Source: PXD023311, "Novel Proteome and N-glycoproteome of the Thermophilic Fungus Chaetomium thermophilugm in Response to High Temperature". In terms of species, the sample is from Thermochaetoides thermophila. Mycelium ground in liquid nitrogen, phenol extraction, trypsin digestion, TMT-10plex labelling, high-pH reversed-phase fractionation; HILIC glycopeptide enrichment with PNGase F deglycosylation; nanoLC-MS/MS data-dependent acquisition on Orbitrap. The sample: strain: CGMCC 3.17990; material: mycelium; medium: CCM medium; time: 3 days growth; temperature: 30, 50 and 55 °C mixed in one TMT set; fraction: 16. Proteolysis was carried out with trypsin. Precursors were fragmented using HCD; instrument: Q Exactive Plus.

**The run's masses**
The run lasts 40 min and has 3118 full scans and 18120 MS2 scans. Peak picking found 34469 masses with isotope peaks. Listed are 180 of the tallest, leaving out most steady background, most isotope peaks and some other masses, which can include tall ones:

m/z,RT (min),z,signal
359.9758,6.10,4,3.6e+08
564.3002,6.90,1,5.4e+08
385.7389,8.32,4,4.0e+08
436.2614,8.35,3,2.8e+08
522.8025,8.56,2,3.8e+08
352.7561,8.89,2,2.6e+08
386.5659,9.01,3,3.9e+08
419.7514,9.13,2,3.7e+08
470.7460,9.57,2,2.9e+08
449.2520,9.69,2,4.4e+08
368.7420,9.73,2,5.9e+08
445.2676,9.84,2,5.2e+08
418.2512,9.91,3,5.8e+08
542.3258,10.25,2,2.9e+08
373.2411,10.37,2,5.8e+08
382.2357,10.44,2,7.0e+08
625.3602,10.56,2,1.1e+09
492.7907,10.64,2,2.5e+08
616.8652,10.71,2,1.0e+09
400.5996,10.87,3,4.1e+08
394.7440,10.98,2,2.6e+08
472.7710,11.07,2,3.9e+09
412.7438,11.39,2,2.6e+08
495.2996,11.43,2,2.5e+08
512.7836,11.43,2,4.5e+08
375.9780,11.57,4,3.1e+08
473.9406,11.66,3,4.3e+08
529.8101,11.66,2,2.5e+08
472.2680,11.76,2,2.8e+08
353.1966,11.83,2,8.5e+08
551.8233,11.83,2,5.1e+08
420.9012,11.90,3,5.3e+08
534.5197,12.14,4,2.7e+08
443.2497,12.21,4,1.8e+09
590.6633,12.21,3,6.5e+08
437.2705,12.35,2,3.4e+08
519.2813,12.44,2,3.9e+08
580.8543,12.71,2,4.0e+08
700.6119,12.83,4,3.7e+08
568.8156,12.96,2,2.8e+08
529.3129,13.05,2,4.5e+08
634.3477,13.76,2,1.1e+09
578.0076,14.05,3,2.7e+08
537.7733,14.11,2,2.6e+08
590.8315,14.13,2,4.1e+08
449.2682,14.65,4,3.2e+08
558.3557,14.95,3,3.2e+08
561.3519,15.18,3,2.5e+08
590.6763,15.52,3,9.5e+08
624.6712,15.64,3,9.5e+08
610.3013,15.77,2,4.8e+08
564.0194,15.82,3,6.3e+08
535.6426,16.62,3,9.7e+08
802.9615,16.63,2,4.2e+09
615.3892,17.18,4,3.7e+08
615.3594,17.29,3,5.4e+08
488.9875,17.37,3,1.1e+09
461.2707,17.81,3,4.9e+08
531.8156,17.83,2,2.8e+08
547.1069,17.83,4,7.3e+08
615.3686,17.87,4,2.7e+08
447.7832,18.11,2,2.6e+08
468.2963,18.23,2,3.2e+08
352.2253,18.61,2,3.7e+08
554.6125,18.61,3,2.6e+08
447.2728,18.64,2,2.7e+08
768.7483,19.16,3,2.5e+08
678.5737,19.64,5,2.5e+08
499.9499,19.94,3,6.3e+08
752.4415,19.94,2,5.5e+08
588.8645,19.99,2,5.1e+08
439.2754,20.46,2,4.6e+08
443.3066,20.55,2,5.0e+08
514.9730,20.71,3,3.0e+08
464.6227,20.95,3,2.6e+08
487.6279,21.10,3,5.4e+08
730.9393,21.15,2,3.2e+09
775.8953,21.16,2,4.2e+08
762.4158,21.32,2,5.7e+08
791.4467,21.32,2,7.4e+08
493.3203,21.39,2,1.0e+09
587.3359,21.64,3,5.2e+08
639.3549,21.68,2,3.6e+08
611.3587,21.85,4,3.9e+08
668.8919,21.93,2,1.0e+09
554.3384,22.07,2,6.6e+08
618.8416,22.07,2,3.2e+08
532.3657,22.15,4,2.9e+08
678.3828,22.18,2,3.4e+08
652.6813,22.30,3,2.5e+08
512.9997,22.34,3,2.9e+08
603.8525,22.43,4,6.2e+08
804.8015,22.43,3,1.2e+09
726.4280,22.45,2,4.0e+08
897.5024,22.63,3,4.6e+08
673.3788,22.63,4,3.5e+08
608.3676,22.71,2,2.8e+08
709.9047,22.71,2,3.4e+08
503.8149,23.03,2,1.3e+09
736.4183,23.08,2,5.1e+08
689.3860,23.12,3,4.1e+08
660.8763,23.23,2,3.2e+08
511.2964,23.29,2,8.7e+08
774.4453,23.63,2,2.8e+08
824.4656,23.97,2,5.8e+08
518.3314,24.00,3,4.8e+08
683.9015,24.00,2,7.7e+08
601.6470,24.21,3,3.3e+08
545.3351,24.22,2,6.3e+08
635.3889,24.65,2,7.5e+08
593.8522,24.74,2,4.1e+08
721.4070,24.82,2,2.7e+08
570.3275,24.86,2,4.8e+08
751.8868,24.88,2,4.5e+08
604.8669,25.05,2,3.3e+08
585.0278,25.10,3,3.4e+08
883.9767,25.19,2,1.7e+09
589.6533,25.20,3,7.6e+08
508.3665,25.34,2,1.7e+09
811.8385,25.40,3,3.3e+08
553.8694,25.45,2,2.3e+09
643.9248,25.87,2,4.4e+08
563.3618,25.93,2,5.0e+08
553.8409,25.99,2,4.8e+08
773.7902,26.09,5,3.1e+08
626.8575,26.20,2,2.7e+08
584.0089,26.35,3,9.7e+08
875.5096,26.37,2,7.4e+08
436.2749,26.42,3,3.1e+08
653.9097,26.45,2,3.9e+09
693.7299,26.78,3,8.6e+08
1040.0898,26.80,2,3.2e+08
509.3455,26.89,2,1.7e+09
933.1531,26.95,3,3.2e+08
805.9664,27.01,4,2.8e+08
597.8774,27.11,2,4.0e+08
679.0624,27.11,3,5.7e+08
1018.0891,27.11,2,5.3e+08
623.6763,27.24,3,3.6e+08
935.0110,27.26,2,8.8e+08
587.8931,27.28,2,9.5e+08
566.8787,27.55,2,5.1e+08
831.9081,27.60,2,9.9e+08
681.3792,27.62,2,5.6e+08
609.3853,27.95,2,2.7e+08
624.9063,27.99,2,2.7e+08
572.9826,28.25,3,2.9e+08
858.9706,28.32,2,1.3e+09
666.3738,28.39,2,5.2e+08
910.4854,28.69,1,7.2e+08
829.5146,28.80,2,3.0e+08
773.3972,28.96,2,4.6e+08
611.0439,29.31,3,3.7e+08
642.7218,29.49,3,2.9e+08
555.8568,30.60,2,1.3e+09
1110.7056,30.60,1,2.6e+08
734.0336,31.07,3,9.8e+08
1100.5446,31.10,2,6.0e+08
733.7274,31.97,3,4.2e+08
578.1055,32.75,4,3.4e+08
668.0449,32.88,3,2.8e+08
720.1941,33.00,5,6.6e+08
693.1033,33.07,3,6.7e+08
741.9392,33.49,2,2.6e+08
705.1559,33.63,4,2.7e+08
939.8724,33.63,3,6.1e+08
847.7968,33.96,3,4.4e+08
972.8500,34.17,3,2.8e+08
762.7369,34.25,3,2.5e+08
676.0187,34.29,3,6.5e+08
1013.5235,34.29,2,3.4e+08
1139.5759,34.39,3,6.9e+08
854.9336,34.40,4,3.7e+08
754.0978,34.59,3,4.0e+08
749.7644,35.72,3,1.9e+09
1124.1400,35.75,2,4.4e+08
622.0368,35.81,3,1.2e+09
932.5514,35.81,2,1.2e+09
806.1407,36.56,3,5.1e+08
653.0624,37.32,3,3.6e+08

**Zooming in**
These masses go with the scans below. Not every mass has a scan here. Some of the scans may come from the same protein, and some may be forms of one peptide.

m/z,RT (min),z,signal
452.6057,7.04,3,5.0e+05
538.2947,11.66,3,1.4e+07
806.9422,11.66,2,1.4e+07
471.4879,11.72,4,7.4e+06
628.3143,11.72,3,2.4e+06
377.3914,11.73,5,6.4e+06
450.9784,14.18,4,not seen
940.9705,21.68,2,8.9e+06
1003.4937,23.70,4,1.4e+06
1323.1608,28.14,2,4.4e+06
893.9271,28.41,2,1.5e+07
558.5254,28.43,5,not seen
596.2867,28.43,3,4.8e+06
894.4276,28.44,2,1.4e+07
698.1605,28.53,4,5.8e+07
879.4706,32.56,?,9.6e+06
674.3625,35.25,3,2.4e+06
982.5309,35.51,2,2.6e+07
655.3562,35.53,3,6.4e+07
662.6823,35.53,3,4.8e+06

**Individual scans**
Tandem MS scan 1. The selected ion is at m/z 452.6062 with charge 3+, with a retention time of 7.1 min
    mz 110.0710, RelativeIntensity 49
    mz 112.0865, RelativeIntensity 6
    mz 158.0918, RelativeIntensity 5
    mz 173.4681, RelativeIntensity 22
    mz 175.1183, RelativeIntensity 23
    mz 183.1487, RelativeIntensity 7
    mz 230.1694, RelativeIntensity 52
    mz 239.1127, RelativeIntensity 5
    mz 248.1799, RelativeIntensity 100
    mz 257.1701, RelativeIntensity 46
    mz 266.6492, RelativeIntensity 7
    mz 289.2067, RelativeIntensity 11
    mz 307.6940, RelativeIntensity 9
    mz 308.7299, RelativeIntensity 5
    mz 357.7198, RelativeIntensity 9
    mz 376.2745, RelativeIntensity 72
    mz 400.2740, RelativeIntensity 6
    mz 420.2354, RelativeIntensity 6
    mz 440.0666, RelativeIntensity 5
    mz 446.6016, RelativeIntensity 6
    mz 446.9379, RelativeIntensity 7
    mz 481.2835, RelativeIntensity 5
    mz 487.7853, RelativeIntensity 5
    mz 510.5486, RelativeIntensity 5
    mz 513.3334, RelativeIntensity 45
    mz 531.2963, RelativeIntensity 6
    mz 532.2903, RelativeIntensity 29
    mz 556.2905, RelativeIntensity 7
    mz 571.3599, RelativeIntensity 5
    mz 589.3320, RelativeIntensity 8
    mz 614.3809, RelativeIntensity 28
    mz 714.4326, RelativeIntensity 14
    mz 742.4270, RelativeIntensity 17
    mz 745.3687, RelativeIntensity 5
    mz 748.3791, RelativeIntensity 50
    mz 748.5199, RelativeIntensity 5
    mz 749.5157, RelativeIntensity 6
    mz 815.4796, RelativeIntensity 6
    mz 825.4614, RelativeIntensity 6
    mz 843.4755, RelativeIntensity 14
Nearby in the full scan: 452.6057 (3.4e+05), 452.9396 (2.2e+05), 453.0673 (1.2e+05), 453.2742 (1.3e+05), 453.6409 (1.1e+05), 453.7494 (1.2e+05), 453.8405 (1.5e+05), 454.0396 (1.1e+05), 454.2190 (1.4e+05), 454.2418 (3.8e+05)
Candidate sequences:
- (tmt)-TNSPLTHK(tmt) | 95%
Protein: NADH-ubiquinone oxidoreductase 78 kDa subunit, mitochondrial (CTHT_0005960, G0RYA1, Chaetomium thermophilum)
Fragment matches:
110.07,imm(H)
230.17,intact tag
239.11,int TH
257.17,y2++
307.69,y3++
376.27,y1
446.60,prec-H2O+++
446.94,prec-H2O+++ isotope
513.33,y2
532.29,b3
614.38,y3
714.43,a5
742.43,b5
815.48,a6
825.46,b6-H2O
843.48,b6

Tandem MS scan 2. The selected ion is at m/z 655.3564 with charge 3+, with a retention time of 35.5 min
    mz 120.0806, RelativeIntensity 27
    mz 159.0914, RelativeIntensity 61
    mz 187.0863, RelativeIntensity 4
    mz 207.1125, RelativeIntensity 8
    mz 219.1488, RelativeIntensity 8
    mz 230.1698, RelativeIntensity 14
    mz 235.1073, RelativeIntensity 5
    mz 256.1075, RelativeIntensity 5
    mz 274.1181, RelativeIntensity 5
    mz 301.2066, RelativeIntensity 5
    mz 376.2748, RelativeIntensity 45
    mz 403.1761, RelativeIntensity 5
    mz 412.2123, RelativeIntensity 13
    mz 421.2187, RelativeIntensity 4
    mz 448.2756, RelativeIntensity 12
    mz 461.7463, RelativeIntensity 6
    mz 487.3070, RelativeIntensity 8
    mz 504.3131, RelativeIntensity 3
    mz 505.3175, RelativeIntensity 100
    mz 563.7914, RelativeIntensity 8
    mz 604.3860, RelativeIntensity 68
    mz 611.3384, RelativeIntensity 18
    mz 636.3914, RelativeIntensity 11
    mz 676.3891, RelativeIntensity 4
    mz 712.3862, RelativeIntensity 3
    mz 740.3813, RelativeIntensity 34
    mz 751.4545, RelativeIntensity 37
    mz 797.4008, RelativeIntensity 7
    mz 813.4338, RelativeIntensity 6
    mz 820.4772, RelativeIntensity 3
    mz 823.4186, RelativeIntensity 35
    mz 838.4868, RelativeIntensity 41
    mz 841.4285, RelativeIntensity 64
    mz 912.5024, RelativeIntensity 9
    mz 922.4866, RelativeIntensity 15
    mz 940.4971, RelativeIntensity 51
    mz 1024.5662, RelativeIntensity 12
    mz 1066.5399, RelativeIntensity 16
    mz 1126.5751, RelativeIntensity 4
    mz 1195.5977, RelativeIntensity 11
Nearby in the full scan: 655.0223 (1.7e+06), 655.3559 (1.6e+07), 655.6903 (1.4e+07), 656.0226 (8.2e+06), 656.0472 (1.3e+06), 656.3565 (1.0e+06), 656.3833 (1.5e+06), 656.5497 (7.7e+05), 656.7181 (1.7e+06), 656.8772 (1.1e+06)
Candidate sequences:
- (tmt)-AFYETVWSFVEK(tmt) | 99%
Protein: NADH-ubiquinone oxidoreductase 78 kDa subunit, mitochondrial (CTHT_0005960, G0RYA1, Chaetomium thermophilum)
Fragment matches:
120.08,imm(F)
159.09,imm(W)
207.11,int SF-CO
230.17,intact tag
235.11,int SF
256.11,int WS-H2O
274.12,int WS
301.21,b1
376.27,y1
448.28,b2
487.31,y2-H2O
505.32,y2
604.39,y3
611.34,b3
712.39,a4
740.38,b4
751.45,y4
813.43,a5
820.48,y5-H2O
823.42,b5-H2O
838.49,y5
841.43,b5
912.50,a6
922.49,b6-H2O
940.50,b6
1024.57,y6
1126.58,b7
1195.60,b8-H2O

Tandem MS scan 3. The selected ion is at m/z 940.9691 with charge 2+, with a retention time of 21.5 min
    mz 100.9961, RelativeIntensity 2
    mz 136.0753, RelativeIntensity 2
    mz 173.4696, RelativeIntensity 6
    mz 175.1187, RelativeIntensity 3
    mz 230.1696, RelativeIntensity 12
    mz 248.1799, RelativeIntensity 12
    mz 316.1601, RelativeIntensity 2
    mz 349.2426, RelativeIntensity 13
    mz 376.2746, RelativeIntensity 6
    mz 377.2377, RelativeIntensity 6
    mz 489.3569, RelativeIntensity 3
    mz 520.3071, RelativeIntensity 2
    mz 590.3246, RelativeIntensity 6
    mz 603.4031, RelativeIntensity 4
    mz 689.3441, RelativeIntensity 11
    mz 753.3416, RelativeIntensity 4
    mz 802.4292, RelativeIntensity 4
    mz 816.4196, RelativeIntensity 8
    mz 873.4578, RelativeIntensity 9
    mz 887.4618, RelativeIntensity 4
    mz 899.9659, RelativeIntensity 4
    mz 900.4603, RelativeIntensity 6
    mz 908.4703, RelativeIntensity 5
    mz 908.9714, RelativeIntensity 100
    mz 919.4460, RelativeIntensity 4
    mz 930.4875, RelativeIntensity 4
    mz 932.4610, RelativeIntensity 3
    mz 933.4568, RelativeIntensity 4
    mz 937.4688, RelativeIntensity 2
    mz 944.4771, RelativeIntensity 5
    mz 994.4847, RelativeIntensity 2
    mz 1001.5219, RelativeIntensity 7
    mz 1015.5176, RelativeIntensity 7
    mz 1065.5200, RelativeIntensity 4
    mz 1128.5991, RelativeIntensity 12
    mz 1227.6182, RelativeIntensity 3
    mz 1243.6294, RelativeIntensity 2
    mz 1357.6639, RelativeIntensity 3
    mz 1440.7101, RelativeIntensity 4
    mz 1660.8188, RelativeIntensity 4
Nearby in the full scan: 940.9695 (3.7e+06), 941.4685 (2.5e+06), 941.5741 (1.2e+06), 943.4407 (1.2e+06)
Candidate sequences:
- (tmt)-FM(ox)NDIAGAPELGSTGR | 99%
Protein: NADH-ubiquinone oxidoreductase 78 kDa subunit, mitochondrial (CTHT_0005960, G0RYA1, Chaetomium thermophilum)
Fragment matches:
175.12,y1
230.17,intact tag
316.16,y3-NH3
349.24,a1
377.24,b1
590.32,y6
689.34,b4-CH4SO
753.34,b4
802.43,b5-CH4SO
816.42,y8
887.46,y9
908.97,prec-CH4SO++
919.45,b6-H2O
930.49,b7-CH4SO
932.46,prec-NH3++
937.47,b6
944.48,y10
994.48,b7
1001.52,b8-CH4SO
1015.52,y11
1065.52,b8
1128.60,y12
1227.62,b10-CH4SO
1243.63,y13
1357.66,y14
1440.71,y15-CH4SO

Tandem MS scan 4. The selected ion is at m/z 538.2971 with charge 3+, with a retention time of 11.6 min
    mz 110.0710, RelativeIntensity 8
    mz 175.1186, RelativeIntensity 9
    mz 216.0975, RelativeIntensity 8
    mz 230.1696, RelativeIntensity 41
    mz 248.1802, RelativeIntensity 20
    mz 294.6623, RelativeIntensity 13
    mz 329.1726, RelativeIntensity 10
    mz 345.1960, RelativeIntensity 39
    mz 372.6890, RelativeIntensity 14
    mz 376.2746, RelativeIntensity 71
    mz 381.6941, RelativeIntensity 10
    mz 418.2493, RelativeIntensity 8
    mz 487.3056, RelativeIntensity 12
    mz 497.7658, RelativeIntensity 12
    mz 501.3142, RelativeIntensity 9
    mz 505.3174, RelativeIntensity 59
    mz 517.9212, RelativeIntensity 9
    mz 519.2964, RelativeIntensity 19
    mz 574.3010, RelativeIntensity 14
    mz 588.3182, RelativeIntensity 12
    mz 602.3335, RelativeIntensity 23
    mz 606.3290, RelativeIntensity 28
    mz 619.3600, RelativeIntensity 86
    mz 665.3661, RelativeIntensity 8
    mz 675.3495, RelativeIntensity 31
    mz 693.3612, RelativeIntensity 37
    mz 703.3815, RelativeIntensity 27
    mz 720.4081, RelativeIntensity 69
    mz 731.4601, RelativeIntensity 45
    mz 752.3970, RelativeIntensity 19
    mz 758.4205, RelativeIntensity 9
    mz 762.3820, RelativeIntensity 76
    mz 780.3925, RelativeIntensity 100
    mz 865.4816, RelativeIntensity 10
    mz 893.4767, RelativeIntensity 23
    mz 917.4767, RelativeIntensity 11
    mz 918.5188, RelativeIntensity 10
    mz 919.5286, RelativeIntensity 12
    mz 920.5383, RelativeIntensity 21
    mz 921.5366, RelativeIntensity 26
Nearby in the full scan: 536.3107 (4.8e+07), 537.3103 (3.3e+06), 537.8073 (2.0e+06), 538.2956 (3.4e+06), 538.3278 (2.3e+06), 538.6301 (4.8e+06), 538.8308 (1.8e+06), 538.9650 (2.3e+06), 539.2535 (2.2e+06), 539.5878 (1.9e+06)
Candidate sequences:
- (tmt)-STTSSSLTNEK(tmt) | 99%
Protein: Ras-like protein (CTHT_0051640, G0SDF9, Chaetomium thermophilum)
Fragment matches:
216.10,int TN
230.17,intact tag
376.27,y1
418.25,b2
487.31,y2-H2O
505.32,y2
519.30,b3
588.32,b4-H2O
602.33,y3-NH3
606.33,b4
619.36,y3
665.37,a5
675.35,b5-H2O
693.36,b5
703.38,y4-NH3
720.41,y4
752.40,a6
762.38,b6-H2O
780.39,b6
865.48,a7
893.48,b7

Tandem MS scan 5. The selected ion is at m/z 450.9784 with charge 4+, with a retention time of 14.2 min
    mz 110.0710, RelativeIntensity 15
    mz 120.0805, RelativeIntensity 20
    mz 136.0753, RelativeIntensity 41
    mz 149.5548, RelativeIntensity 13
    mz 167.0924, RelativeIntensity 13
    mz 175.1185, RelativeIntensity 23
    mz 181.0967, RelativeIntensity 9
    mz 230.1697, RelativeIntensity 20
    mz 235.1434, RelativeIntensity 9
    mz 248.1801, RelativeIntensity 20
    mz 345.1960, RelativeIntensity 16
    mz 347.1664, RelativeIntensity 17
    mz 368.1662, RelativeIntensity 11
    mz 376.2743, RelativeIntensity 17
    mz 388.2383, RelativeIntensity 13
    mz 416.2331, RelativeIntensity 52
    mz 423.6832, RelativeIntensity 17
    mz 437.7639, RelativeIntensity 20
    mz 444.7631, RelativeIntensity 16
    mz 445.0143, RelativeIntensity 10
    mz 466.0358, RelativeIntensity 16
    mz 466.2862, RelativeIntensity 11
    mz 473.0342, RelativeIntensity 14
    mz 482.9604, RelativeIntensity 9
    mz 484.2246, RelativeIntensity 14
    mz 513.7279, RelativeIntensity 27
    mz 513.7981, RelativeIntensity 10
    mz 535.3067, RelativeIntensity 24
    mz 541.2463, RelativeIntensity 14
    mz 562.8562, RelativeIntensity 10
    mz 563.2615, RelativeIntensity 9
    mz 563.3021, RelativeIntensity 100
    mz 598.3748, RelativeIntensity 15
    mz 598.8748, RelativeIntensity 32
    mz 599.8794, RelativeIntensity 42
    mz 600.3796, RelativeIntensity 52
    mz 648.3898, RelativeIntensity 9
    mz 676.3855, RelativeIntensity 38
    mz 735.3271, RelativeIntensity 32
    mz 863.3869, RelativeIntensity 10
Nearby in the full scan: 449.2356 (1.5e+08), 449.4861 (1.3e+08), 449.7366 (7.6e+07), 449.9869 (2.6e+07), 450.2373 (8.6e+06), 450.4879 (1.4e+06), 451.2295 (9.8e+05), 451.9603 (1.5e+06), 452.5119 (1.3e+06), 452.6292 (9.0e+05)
Candidate sequences:
- (tmt)-DAFIVYQGHH(cam)GDR | 35%
- (tmt)-DAFIVYQGH(cam)HGDR | 35%
Protein: NADH-ubiquinone oxidoreductase 78 kDa subunit, mitochondrial (CTHT_0005960, G0RYA1, Chaetomium thermophilum), if the peptide is right
Fragment matches for the first candidate:
110.07,imm(H)
120.08,imm(F)
136.08,imm(Y)
175.12,y1
230.17,intact tag
345.20,b1
347.17,y3
368.17,y6++
388.24,a2
416.23,b2
423.68,y7-NH3++
513.73,y8++
535.31,a3
541.25,y4
563.26,y9++
563.30,b3
648.39,a4
676.39,b4
735.33,y6
863.39,y7

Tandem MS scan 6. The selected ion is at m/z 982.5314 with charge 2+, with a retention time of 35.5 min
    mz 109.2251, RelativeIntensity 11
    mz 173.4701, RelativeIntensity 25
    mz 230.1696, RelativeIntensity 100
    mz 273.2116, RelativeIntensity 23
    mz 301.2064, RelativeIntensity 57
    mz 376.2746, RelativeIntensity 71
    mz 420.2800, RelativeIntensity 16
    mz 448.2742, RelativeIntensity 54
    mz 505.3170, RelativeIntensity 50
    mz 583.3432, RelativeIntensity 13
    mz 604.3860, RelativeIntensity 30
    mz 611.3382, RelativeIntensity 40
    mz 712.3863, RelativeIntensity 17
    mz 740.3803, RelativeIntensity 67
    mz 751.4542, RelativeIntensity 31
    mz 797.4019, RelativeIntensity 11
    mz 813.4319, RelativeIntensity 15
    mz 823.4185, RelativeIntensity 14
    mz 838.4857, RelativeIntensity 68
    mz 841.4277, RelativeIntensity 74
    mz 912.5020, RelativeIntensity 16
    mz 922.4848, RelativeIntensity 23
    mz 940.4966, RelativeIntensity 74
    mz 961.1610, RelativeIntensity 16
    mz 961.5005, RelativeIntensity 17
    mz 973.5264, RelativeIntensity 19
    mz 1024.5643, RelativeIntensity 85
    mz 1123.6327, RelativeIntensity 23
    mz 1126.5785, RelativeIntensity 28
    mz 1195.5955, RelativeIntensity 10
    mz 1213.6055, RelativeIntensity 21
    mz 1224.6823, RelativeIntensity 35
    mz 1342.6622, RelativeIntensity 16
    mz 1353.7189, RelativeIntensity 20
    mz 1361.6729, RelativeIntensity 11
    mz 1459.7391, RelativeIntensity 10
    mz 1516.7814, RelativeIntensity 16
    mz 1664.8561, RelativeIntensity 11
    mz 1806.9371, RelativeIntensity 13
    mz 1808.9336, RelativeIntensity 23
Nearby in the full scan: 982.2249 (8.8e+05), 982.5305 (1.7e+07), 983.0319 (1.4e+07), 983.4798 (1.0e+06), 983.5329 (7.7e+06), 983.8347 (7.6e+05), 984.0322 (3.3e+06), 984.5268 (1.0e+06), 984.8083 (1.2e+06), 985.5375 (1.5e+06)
Same neutral mass as scan 2, at another charge and at about the same time. Shared peaks include scan 2's b6, b7, y1, y2, y3, y4, y5 and y6.
Candidate sequences:
- (tmt)-AFYETVWSFVEK(tmt) | 99%
Protein: NADH-ubiquinone oxidoreductase 78 kDa subunit, mitochondrial (CTHT_0005960, G0RYA1, Chaetomium thermophilum)
Fragment matches:
230.17,intact tag
273.21,a1
301.21,b1
376.27,y1
420.28,a2
448.27,b2
505.32,y2
583.34,a3
604.39,y3
611.34,b3
712.39,a4
740.38,b4
751.45,y4
813.43,a5
823.42,b5-H2O
838.49,y5
841.43,b5
912.50,a6
922.48,b6-H2O
940.50,b6
973.53,prec-H2O++
1024.56,y6
1123.63,y7
1126.58,b7
1195.60,b8-H2O
1213.61,b8
1224.68,y8
1342.66,b9-H2O
1353.72,y9
1459.74,b10
1516.78,y10

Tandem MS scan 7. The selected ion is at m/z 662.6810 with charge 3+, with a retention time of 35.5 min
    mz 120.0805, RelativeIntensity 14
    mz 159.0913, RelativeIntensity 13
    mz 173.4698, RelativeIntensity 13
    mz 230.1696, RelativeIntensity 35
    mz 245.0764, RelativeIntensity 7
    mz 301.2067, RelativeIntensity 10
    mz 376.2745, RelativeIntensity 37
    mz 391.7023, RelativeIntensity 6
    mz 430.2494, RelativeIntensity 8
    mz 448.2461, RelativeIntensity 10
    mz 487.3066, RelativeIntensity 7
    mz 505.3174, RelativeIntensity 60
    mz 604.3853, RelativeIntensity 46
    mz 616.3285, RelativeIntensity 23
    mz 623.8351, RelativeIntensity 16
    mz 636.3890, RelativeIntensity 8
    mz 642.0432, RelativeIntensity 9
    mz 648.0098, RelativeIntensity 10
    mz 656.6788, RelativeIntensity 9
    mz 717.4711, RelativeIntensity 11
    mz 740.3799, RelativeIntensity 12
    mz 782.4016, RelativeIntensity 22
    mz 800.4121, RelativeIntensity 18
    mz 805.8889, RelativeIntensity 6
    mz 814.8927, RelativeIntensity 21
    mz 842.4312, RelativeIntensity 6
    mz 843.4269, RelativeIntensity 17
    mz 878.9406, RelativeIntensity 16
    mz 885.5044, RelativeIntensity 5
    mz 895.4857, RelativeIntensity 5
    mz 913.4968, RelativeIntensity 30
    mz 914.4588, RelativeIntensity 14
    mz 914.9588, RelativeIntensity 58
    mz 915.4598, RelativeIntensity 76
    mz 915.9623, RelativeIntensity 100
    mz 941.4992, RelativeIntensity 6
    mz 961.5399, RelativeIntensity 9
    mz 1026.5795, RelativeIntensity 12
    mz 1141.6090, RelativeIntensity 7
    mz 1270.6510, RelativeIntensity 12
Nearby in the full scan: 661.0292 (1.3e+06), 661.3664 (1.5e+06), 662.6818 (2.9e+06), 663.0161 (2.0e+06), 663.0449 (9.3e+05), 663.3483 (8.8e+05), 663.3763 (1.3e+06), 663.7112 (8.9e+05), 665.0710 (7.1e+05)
Candidate sequences: no reliable match

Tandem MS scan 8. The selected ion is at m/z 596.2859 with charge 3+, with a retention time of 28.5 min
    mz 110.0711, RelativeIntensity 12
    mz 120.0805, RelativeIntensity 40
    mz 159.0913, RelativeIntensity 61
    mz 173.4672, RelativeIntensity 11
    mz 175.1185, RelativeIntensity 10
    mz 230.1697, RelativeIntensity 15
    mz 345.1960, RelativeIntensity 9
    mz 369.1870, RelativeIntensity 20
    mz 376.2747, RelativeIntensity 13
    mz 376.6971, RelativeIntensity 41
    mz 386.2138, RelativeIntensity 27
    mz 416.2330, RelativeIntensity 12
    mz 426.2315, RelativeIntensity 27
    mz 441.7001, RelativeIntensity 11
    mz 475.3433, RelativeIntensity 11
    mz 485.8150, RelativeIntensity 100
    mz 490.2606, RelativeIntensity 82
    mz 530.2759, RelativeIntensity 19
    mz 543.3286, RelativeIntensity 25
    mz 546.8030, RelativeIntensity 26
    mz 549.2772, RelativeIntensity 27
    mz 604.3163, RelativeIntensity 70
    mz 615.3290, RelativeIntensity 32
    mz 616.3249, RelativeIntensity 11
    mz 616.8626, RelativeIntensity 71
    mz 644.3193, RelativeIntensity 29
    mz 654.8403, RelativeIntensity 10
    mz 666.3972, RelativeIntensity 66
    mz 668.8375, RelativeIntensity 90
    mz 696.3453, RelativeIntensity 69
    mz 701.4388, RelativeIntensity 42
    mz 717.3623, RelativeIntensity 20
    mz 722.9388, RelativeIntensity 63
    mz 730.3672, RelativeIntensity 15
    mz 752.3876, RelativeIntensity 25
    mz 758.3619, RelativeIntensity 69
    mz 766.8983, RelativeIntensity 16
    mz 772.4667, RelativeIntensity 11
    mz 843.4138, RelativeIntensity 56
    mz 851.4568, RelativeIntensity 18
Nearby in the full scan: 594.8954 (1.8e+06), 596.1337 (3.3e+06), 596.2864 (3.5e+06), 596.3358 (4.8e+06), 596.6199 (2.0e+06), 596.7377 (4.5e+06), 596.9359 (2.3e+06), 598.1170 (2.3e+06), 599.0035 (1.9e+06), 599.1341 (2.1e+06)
Candidate sequences:
- (tmt)-DANNNWFFYPNR | 99%
Protein: Dolichyl-phosphate-mannose--protein mannosyltransferase (CTHT_0008630, G0S039, Chaetomium thermophilum)
Fragment matches:
120.08,imm(F)
159.09,imm(W)
175.12,y1
230.17,intact tag
345.20,b1
369.19,y3-NH3
386.21,y3
416.23,b2
530.28,b3
549.28,y4
616.32,a4
644.32,b4
696.35,y5
730.37,a5
758.36,b5
843.41,y6
Apparently also in the isolation window: (tmt)-AAGADHVQIDEPVLVFDLRPEVK(tmt)/5 at m/z 596.14, with y1 376.27, y2 475.34, b5 615.33, y4 701.44, b6 752.39, b7 851.46

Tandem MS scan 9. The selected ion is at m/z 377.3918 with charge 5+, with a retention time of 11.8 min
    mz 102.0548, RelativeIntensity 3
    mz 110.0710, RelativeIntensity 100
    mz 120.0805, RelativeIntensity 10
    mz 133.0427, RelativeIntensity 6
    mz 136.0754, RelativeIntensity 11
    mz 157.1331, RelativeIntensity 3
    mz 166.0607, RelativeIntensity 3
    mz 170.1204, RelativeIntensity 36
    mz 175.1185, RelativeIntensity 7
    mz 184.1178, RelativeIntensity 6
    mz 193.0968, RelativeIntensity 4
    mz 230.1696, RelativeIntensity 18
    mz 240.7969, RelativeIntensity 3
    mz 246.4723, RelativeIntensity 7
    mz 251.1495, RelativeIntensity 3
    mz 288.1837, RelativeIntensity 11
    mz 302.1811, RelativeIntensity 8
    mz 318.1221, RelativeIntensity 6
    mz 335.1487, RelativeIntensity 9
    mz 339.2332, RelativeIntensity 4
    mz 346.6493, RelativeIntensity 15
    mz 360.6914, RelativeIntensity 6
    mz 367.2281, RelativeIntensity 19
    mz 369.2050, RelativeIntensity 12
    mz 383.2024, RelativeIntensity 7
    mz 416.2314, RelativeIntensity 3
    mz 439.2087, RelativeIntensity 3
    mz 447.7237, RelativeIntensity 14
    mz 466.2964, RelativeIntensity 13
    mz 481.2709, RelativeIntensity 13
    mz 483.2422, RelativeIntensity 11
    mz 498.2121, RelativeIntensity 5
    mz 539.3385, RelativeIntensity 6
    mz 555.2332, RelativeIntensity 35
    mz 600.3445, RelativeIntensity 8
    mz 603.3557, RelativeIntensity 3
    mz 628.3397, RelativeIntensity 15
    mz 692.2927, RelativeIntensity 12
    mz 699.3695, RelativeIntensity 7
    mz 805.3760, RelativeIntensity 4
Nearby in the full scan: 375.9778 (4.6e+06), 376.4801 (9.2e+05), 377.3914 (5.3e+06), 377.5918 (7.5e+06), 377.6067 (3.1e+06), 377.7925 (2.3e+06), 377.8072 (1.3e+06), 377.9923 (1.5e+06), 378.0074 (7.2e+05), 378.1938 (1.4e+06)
Candidate sequences:
- (tmt)-HNFHEAILHGYC(cam)R | 99%
Protein: Putative gamma-glutamylcyclotransferase (CTHT_0029280, G0S840, Chaetomium thermophilum)
Fragment matches:
102.05,imm(E)
110.07,imm(H)
120.08,imm(F)
133.04,imm(C(cam))
136.08,imm(Y)
175.12,y1
184.12,b1++
230.17,intact tag
251.15,int LH
318.12,y2-NH3
335.15,y2
339.23,a1
346.65,y5++
367.23,b1
383.20,b4++
439.21,b5-NH3++
447.72,b5++
481.27,b2
483.24,b6++
498.21,y3
555.23,y4
600.34,a3
628.34,b3
692.29,y5
805.38,y6

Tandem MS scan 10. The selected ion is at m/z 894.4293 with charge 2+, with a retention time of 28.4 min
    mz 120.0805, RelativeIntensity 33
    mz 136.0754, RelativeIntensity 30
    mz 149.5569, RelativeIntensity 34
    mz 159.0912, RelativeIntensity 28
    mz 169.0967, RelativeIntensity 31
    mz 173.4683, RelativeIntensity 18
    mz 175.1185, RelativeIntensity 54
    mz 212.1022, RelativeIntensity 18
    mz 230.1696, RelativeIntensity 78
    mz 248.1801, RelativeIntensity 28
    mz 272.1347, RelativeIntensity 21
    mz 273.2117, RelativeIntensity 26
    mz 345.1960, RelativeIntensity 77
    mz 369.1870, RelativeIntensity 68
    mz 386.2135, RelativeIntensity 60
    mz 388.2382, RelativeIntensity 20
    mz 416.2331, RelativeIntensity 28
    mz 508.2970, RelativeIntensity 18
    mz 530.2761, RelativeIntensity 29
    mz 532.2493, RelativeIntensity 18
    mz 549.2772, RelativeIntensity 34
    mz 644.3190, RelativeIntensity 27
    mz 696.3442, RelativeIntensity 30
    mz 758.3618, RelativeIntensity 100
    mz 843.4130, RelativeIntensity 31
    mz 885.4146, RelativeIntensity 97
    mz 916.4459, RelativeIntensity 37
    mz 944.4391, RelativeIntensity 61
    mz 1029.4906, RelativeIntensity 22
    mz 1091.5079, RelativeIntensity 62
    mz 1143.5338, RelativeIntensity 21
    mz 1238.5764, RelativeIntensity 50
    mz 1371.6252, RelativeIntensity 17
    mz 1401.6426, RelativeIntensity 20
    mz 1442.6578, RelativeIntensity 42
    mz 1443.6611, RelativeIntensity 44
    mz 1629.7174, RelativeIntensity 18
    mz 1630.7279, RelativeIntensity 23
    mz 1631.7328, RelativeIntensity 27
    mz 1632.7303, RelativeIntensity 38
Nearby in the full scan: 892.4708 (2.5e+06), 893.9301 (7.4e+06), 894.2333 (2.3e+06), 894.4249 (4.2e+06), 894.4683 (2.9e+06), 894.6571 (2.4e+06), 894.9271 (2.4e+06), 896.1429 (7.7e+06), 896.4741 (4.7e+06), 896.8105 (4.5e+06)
Candidate sequences:
- (tmt)-DANNNWFFYPNR at M+1 | 99%
Protein: Dolichyl-phosphate-mannose--protein mannosyltransferase (CTHT_0008630, G0S039, Chaetomium thermophilum)
Fragment matches:
120.08,imm(F)
136.08,imm(Y)
159.09,imm(W)
175.12,y1
212.10,int PN
230.17,intact tag
272.13,y2-NH3
345.20,b1
369.19,y3-NH3
386.21,y3
388.24,a2
416.23,b2
530.28,b3
532.25,y4-NH3
549.28,y4
644.32,b4
696.34,y5
758.36,b5
843.41,y6
885.41,prec-NH3++
916.45,a6
944.44,b6
1029.49,y7
1091.51,b7
1143.53,y8
1238.58,b8
1371.63,y10
1401.64,b9
1442.66,y11
1443.66,y11 isotope

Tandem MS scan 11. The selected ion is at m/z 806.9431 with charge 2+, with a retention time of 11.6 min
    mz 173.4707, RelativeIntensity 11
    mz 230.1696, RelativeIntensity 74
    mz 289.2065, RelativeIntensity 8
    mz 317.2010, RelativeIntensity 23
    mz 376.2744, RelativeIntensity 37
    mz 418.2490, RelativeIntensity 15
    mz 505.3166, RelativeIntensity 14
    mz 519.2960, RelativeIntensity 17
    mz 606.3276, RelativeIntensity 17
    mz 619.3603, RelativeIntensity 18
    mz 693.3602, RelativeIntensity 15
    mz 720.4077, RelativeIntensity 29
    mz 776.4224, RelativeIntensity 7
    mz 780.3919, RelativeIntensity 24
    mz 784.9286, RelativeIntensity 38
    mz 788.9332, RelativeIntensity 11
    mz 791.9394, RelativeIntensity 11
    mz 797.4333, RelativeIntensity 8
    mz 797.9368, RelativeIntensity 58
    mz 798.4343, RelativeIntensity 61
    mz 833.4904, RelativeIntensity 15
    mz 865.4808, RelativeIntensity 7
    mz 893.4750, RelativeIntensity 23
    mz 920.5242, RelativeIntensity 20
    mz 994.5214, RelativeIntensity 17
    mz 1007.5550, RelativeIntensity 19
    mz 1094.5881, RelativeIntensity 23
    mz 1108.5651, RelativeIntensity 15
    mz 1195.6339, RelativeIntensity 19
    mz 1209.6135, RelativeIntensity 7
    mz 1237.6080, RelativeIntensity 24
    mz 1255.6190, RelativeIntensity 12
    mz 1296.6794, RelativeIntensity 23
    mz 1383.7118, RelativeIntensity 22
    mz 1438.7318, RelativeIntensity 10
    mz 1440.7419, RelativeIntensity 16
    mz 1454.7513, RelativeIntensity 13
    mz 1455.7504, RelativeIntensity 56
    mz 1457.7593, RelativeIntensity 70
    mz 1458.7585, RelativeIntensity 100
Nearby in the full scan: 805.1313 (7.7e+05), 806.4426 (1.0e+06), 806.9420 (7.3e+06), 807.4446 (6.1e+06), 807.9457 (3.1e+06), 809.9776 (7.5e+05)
The same neutral mass as scan 4, in a different charge state and at about the same time. The peaks in common include that scan's b4, b5, b6, b7, y1, y2, y3 and y4.
Candidate sequences:
- (tmt)-STTSSSLTNEK(tmt) | 99%
Protein: Ras-like protein (CTHT_0051640, G0SDF9, Chaetomium thermophilum)
Fragment matches:
230.17,intact tag
289.21,a1
317.20,b1
376.27,y1
418.25,b2
505.32,y2
519.30,b3
606.33,b4
619.36,y3
693.36,b5
720.41,y4
780.39,b6
797.94,prec-H2O++
798.43,prec-NH3++
833.49,y5
865.48,a7
893.48,b7
920.52,y6
994.52,b8
1007.56,y7
1094.59,y8
1108.57,b9
1195.63,y9
1209.61,a10
1237.61,b10
1296.68,y10

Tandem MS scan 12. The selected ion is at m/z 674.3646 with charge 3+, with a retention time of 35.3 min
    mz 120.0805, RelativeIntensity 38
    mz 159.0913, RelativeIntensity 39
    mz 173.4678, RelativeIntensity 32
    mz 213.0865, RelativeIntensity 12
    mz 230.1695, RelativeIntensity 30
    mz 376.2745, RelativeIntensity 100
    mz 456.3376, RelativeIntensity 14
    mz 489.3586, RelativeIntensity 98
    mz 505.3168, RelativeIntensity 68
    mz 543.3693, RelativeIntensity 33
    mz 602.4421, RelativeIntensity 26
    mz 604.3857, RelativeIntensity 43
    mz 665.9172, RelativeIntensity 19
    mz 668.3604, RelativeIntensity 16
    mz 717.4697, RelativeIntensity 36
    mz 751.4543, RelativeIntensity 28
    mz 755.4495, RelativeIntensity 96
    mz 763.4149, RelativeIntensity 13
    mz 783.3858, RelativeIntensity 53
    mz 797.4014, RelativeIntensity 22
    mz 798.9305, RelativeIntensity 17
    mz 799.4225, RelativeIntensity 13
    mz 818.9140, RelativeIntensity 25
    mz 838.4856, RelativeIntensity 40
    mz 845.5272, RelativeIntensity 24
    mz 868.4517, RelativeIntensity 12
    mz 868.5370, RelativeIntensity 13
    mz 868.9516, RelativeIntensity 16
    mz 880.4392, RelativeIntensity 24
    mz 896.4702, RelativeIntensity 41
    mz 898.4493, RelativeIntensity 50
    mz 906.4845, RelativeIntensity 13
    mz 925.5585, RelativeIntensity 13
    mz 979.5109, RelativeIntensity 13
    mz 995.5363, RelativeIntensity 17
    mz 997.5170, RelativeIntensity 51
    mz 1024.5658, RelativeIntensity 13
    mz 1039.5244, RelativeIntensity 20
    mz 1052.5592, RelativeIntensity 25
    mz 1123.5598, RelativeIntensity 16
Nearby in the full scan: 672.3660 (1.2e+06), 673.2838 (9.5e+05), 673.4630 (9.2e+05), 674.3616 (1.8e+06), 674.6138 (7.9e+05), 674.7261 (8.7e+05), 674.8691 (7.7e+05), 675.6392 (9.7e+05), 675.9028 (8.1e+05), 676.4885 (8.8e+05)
Candidate sequences: unassigned

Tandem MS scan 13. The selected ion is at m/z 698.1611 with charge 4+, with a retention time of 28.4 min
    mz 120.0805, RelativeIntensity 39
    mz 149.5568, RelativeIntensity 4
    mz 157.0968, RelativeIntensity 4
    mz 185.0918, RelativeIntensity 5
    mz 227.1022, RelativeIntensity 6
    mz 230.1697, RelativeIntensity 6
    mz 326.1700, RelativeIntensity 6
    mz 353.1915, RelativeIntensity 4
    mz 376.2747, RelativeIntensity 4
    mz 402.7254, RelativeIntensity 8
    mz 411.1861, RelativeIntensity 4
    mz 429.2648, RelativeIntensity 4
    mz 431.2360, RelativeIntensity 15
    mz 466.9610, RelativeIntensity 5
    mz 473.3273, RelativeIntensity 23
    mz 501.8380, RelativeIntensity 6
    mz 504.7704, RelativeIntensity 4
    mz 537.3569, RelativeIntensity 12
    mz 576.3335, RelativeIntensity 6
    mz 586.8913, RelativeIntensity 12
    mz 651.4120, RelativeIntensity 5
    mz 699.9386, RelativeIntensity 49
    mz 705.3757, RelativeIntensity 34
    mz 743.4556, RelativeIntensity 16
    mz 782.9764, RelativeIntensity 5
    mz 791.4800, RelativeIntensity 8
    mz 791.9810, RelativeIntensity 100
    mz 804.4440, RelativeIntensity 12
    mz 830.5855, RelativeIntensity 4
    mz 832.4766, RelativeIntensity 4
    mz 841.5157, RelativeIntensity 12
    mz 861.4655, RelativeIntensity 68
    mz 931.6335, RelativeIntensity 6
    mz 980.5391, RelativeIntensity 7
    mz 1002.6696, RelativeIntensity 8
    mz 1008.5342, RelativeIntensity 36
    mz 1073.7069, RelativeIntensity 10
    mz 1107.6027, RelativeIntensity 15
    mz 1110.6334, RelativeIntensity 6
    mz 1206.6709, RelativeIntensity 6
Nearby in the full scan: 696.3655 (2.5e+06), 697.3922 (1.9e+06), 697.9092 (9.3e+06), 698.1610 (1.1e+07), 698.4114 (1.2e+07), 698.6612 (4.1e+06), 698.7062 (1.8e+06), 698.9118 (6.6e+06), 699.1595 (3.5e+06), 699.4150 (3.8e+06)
Candidate sequences:
- (tmt)-AGAFEVGFVVPSPEVAATK(tmt)PK(tmt) at M+1 | 99%
Protein: NADH-ubiquinone oxidoreductase 78 kDa subunit, mitochondrial (CTHT_0005960, G0RYA1, Chaetomium thermophilum)
Fragment matches:
120.08,imm(F)
157.10,int VG
185.09,int PS
227.10,int PE
230.17,intact tag
326.17,int PEV
376.27,y1
411.19,int PSPE
429.26,b3
466.96,y9+++
473.33,y2
501.84,y5++
537.36,y6++
576.33,b4
586.89,y7++
651.41,y8++
699.94,y9++
705.38,b5
743.46,y10++
782.98,y11-H2O++
791.98,y11++
804.44,b6
830.59,y3
841.52,y12++
861.47,b7
931.63,y4
980.54,a8
1002.67,y5
1008.53,b8
1073.71,y6
1107.60,b9
1206.67,b10

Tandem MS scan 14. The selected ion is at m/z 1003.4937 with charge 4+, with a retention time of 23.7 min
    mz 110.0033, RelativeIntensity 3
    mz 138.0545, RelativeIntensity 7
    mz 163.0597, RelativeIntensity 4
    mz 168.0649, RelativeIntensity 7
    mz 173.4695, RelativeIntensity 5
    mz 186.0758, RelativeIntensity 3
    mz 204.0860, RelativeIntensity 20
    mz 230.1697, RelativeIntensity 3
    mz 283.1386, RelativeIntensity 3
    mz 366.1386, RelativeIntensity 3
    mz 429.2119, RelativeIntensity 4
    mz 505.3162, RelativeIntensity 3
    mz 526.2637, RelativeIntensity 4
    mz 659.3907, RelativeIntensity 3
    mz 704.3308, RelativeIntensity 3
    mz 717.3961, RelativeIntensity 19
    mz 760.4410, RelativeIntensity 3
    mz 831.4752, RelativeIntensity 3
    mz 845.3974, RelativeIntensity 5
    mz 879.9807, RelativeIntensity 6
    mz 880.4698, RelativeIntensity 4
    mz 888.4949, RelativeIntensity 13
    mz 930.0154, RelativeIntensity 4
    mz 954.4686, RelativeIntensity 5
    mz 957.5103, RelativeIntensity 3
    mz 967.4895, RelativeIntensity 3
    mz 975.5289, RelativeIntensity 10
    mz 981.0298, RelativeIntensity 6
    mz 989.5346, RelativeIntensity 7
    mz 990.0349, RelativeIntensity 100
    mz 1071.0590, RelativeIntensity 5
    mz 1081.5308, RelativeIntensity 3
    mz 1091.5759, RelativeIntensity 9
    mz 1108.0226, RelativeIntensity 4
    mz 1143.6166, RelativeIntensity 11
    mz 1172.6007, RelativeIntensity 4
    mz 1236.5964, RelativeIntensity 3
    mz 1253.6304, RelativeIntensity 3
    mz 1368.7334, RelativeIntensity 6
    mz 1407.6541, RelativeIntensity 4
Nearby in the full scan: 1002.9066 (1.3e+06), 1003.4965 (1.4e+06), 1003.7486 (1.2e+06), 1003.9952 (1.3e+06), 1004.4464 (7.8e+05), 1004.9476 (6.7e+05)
Candidate sequences:
- (tmt)-TASVATAGSPAPQPPFSPPPAYPGQPNDNSYPDEK(tmt) | 90%
Protein: Altered inheritance of mitochondria protein 24, mitochondrial (CTHT_0051310, G0SDC7, Chaetomium thermophilum)
Fragment matches:
230.17,intact tag
283.14,int PGQ
429.21,int PPFS
505.32,y2
526.26,int PPFSP
659.39,b5
704.33,y10++
717.40,y4
760.44,b6
831.48,b7
845.40,y13++
888.49,b8
957.51,b9-H2O
967.49,y6
975.53,b9
1081.53,y7
1108.02,y18++
1143.62,b11
1368.73,b13
1407.65,y10

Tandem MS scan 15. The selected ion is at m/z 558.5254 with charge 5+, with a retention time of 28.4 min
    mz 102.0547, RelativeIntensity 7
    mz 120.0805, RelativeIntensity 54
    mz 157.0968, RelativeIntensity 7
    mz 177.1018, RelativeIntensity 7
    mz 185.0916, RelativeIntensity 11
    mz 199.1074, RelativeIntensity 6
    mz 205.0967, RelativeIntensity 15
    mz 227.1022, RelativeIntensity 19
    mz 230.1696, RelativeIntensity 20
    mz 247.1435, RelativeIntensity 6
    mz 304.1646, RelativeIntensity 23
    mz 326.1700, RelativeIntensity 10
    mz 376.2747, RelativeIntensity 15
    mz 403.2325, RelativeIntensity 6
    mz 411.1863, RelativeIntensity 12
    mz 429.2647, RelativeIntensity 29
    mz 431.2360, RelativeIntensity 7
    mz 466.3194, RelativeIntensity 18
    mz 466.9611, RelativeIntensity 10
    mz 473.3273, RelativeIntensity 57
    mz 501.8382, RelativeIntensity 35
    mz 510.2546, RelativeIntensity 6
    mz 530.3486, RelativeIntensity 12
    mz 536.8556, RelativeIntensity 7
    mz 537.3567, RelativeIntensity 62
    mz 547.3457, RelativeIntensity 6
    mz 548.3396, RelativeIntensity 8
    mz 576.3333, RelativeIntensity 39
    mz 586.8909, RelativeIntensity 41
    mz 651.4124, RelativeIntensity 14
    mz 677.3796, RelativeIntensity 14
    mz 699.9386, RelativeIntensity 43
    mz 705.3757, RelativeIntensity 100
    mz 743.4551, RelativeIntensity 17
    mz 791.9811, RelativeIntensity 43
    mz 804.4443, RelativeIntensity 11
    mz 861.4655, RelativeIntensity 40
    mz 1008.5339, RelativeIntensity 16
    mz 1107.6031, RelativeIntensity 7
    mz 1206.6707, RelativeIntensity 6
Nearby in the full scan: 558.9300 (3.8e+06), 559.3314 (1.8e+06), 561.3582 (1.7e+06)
Candidate sequences:
- (tmt)-AGAFEVGFVVPSPEVAATK(tmt)PK(tmt) | 90%
Protein: NADH-ubiquinone oxidoreductase 78 kDa subunit, mitochondrial (CTHT_0005960, G0RYA1, Chaetomium thermophilum)
Fragment matches:
102.05,imm(E)
120.08,imm(F)
157.10,int VG
177.10,int GF-CO
185.09,int PS
199.11,int PE-CO
205.10,int GF
227.10,int PE
230.17,intact tag
247.14,int FV
304.16,int VGF
326.17,int PEV
376.27,y1
403.23,int VGFV
411.19,int PSPE
429.26,b3
466.32,y4++
466.96,y9+++
473.33,y2
501.84,y5++
510.25,int PSPEV
530.35,int ATK(tmt)
537.36,y6++
548.34,a4
576.33,b4
586.89,y7++
651.41,y8++
677.38,a5
699.94,y9++
705.38,b5
743.46,y10++
791.98,y11++
804.44,b6
861.47,b7
1008.53,b8
1107.60,b9
1206.67,b10

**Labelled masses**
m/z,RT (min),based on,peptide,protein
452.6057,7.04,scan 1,(tmt)-TNSPLTHK(tmt),"NADH-ubiquinone oxidoreductase 78 kDa subunit, mitochondrial (G0RYA1)"
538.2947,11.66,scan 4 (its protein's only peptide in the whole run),(tmt)-STTSSSLTNEK(tmt),Ras-like protein (G0SDF9) (rests on one peptide)
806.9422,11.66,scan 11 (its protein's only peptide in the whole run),(tmt)-STTSSSLTNEK(tmt),Ras-like protein (G0SDF9) (rests on one peptide)
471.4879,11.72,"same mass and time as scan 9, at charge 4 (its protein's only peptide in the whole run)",(tmt)-HNFHEAILHGYC(cam)R,Putative gamma-glutamylcyclotransferase (G0S840) (rests on one peptide)
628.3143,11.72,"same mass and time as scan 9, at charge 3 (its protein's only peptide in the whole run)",(tmt)-HNFHEAILHGYC(cam)R,Putative gamma-glutamylcyclotransferase (G0S840) (rests on one peptide)
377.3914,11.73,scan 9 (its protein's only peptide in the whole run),(tmt)-HNFHEAILHGYC(cam)R,Putative gamma-glutamylcyclotransferase (G0S840) (rests on one peptide)
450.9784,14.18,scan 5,(tmt)-DAFIVYQGHH(cam)GDR (only a guess),"NADH-ubiquinone oxidoreductase 78 kDa subunit, mitochondrial (G0RYA1), if the peptide is right"
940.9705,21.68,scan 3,(tmt)-FM(ox)NDIAGAPELGSTGR,"NADH-ubiquinone oxidoreductase 78 kDa subunit, mitochondrial (G0RYA1)"
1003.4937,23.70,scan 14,(tmt)-TASVATAGSPAPQPPFSPPPAYPGQPNDNSYPDEK(tmt),"Altered inheritance of mitochondria protein 24, mitochondrial (G0SDC7)"
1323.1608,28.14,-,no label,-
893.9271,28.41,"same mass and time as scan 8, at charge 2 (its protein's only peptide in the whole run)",(tmt)-DANNNWFFYPNR,Dolichyl-phosphate-mannose--protein mannosyltransferase (G0S039) (rests on one peptide)
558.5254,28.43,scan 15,(tmt)-AGAFEVGFVVPSPEVAATK(tmt)PK(tmt),"NADH-ubiquinone oxidoreductase 78 kDa subunit, mitochondrial (G0RYA1)"
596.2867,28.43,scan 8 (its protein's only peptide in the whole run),(tmt)-DANNNWFFYPNR,Dolichyl-phosphate-mannose--protein mannosyltransferase (G0S039) (rests on one peptide)
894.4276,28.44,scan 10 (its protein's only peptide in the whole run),(tmt)-DANNNWFFYPNR at M+1,Dolichyl-phosphate-mannose--protein mannosyltransferase (G0S039) (rests on one peptide)
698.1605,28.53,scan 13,(tmt)-AGAFEVGFVVPSPEVAATK(tmt)PK(tmt) at M+1,"NADH-ubiquinone oxidoreductase 78 kDa subunit, mitochondrial (G0RYA1)"
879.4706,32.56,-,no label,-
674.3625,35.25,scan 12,no label,-
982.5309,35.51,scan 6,(tmt)-AFYETVWSFVEK(tmt),"NADH-ubiquinone oxidoreductase 78 kDa subunit, mitochondrial (G0RYA1)"
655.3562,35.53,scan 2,(tmt)-AFYETVWSFVEK(tmt),"NADH-ubiquinone oxidoreductase 78 kDa subunit, mitochondrial (G0RYA1)"
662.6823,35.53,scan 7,no label,-

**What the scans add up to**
- Scans 1, 2, 3, 6, 13 and 15: 4 peptides of NADH-ubiquinone oxidoreductase 78 kDa subunit, mitochondrial (CTHT_0005960, G0RYA1, Chaetomium thermophilum). These scans cover residues 114-121, 197-212, 501-512 and 535-555 of its 750 residues. Scan 5 may belong here too.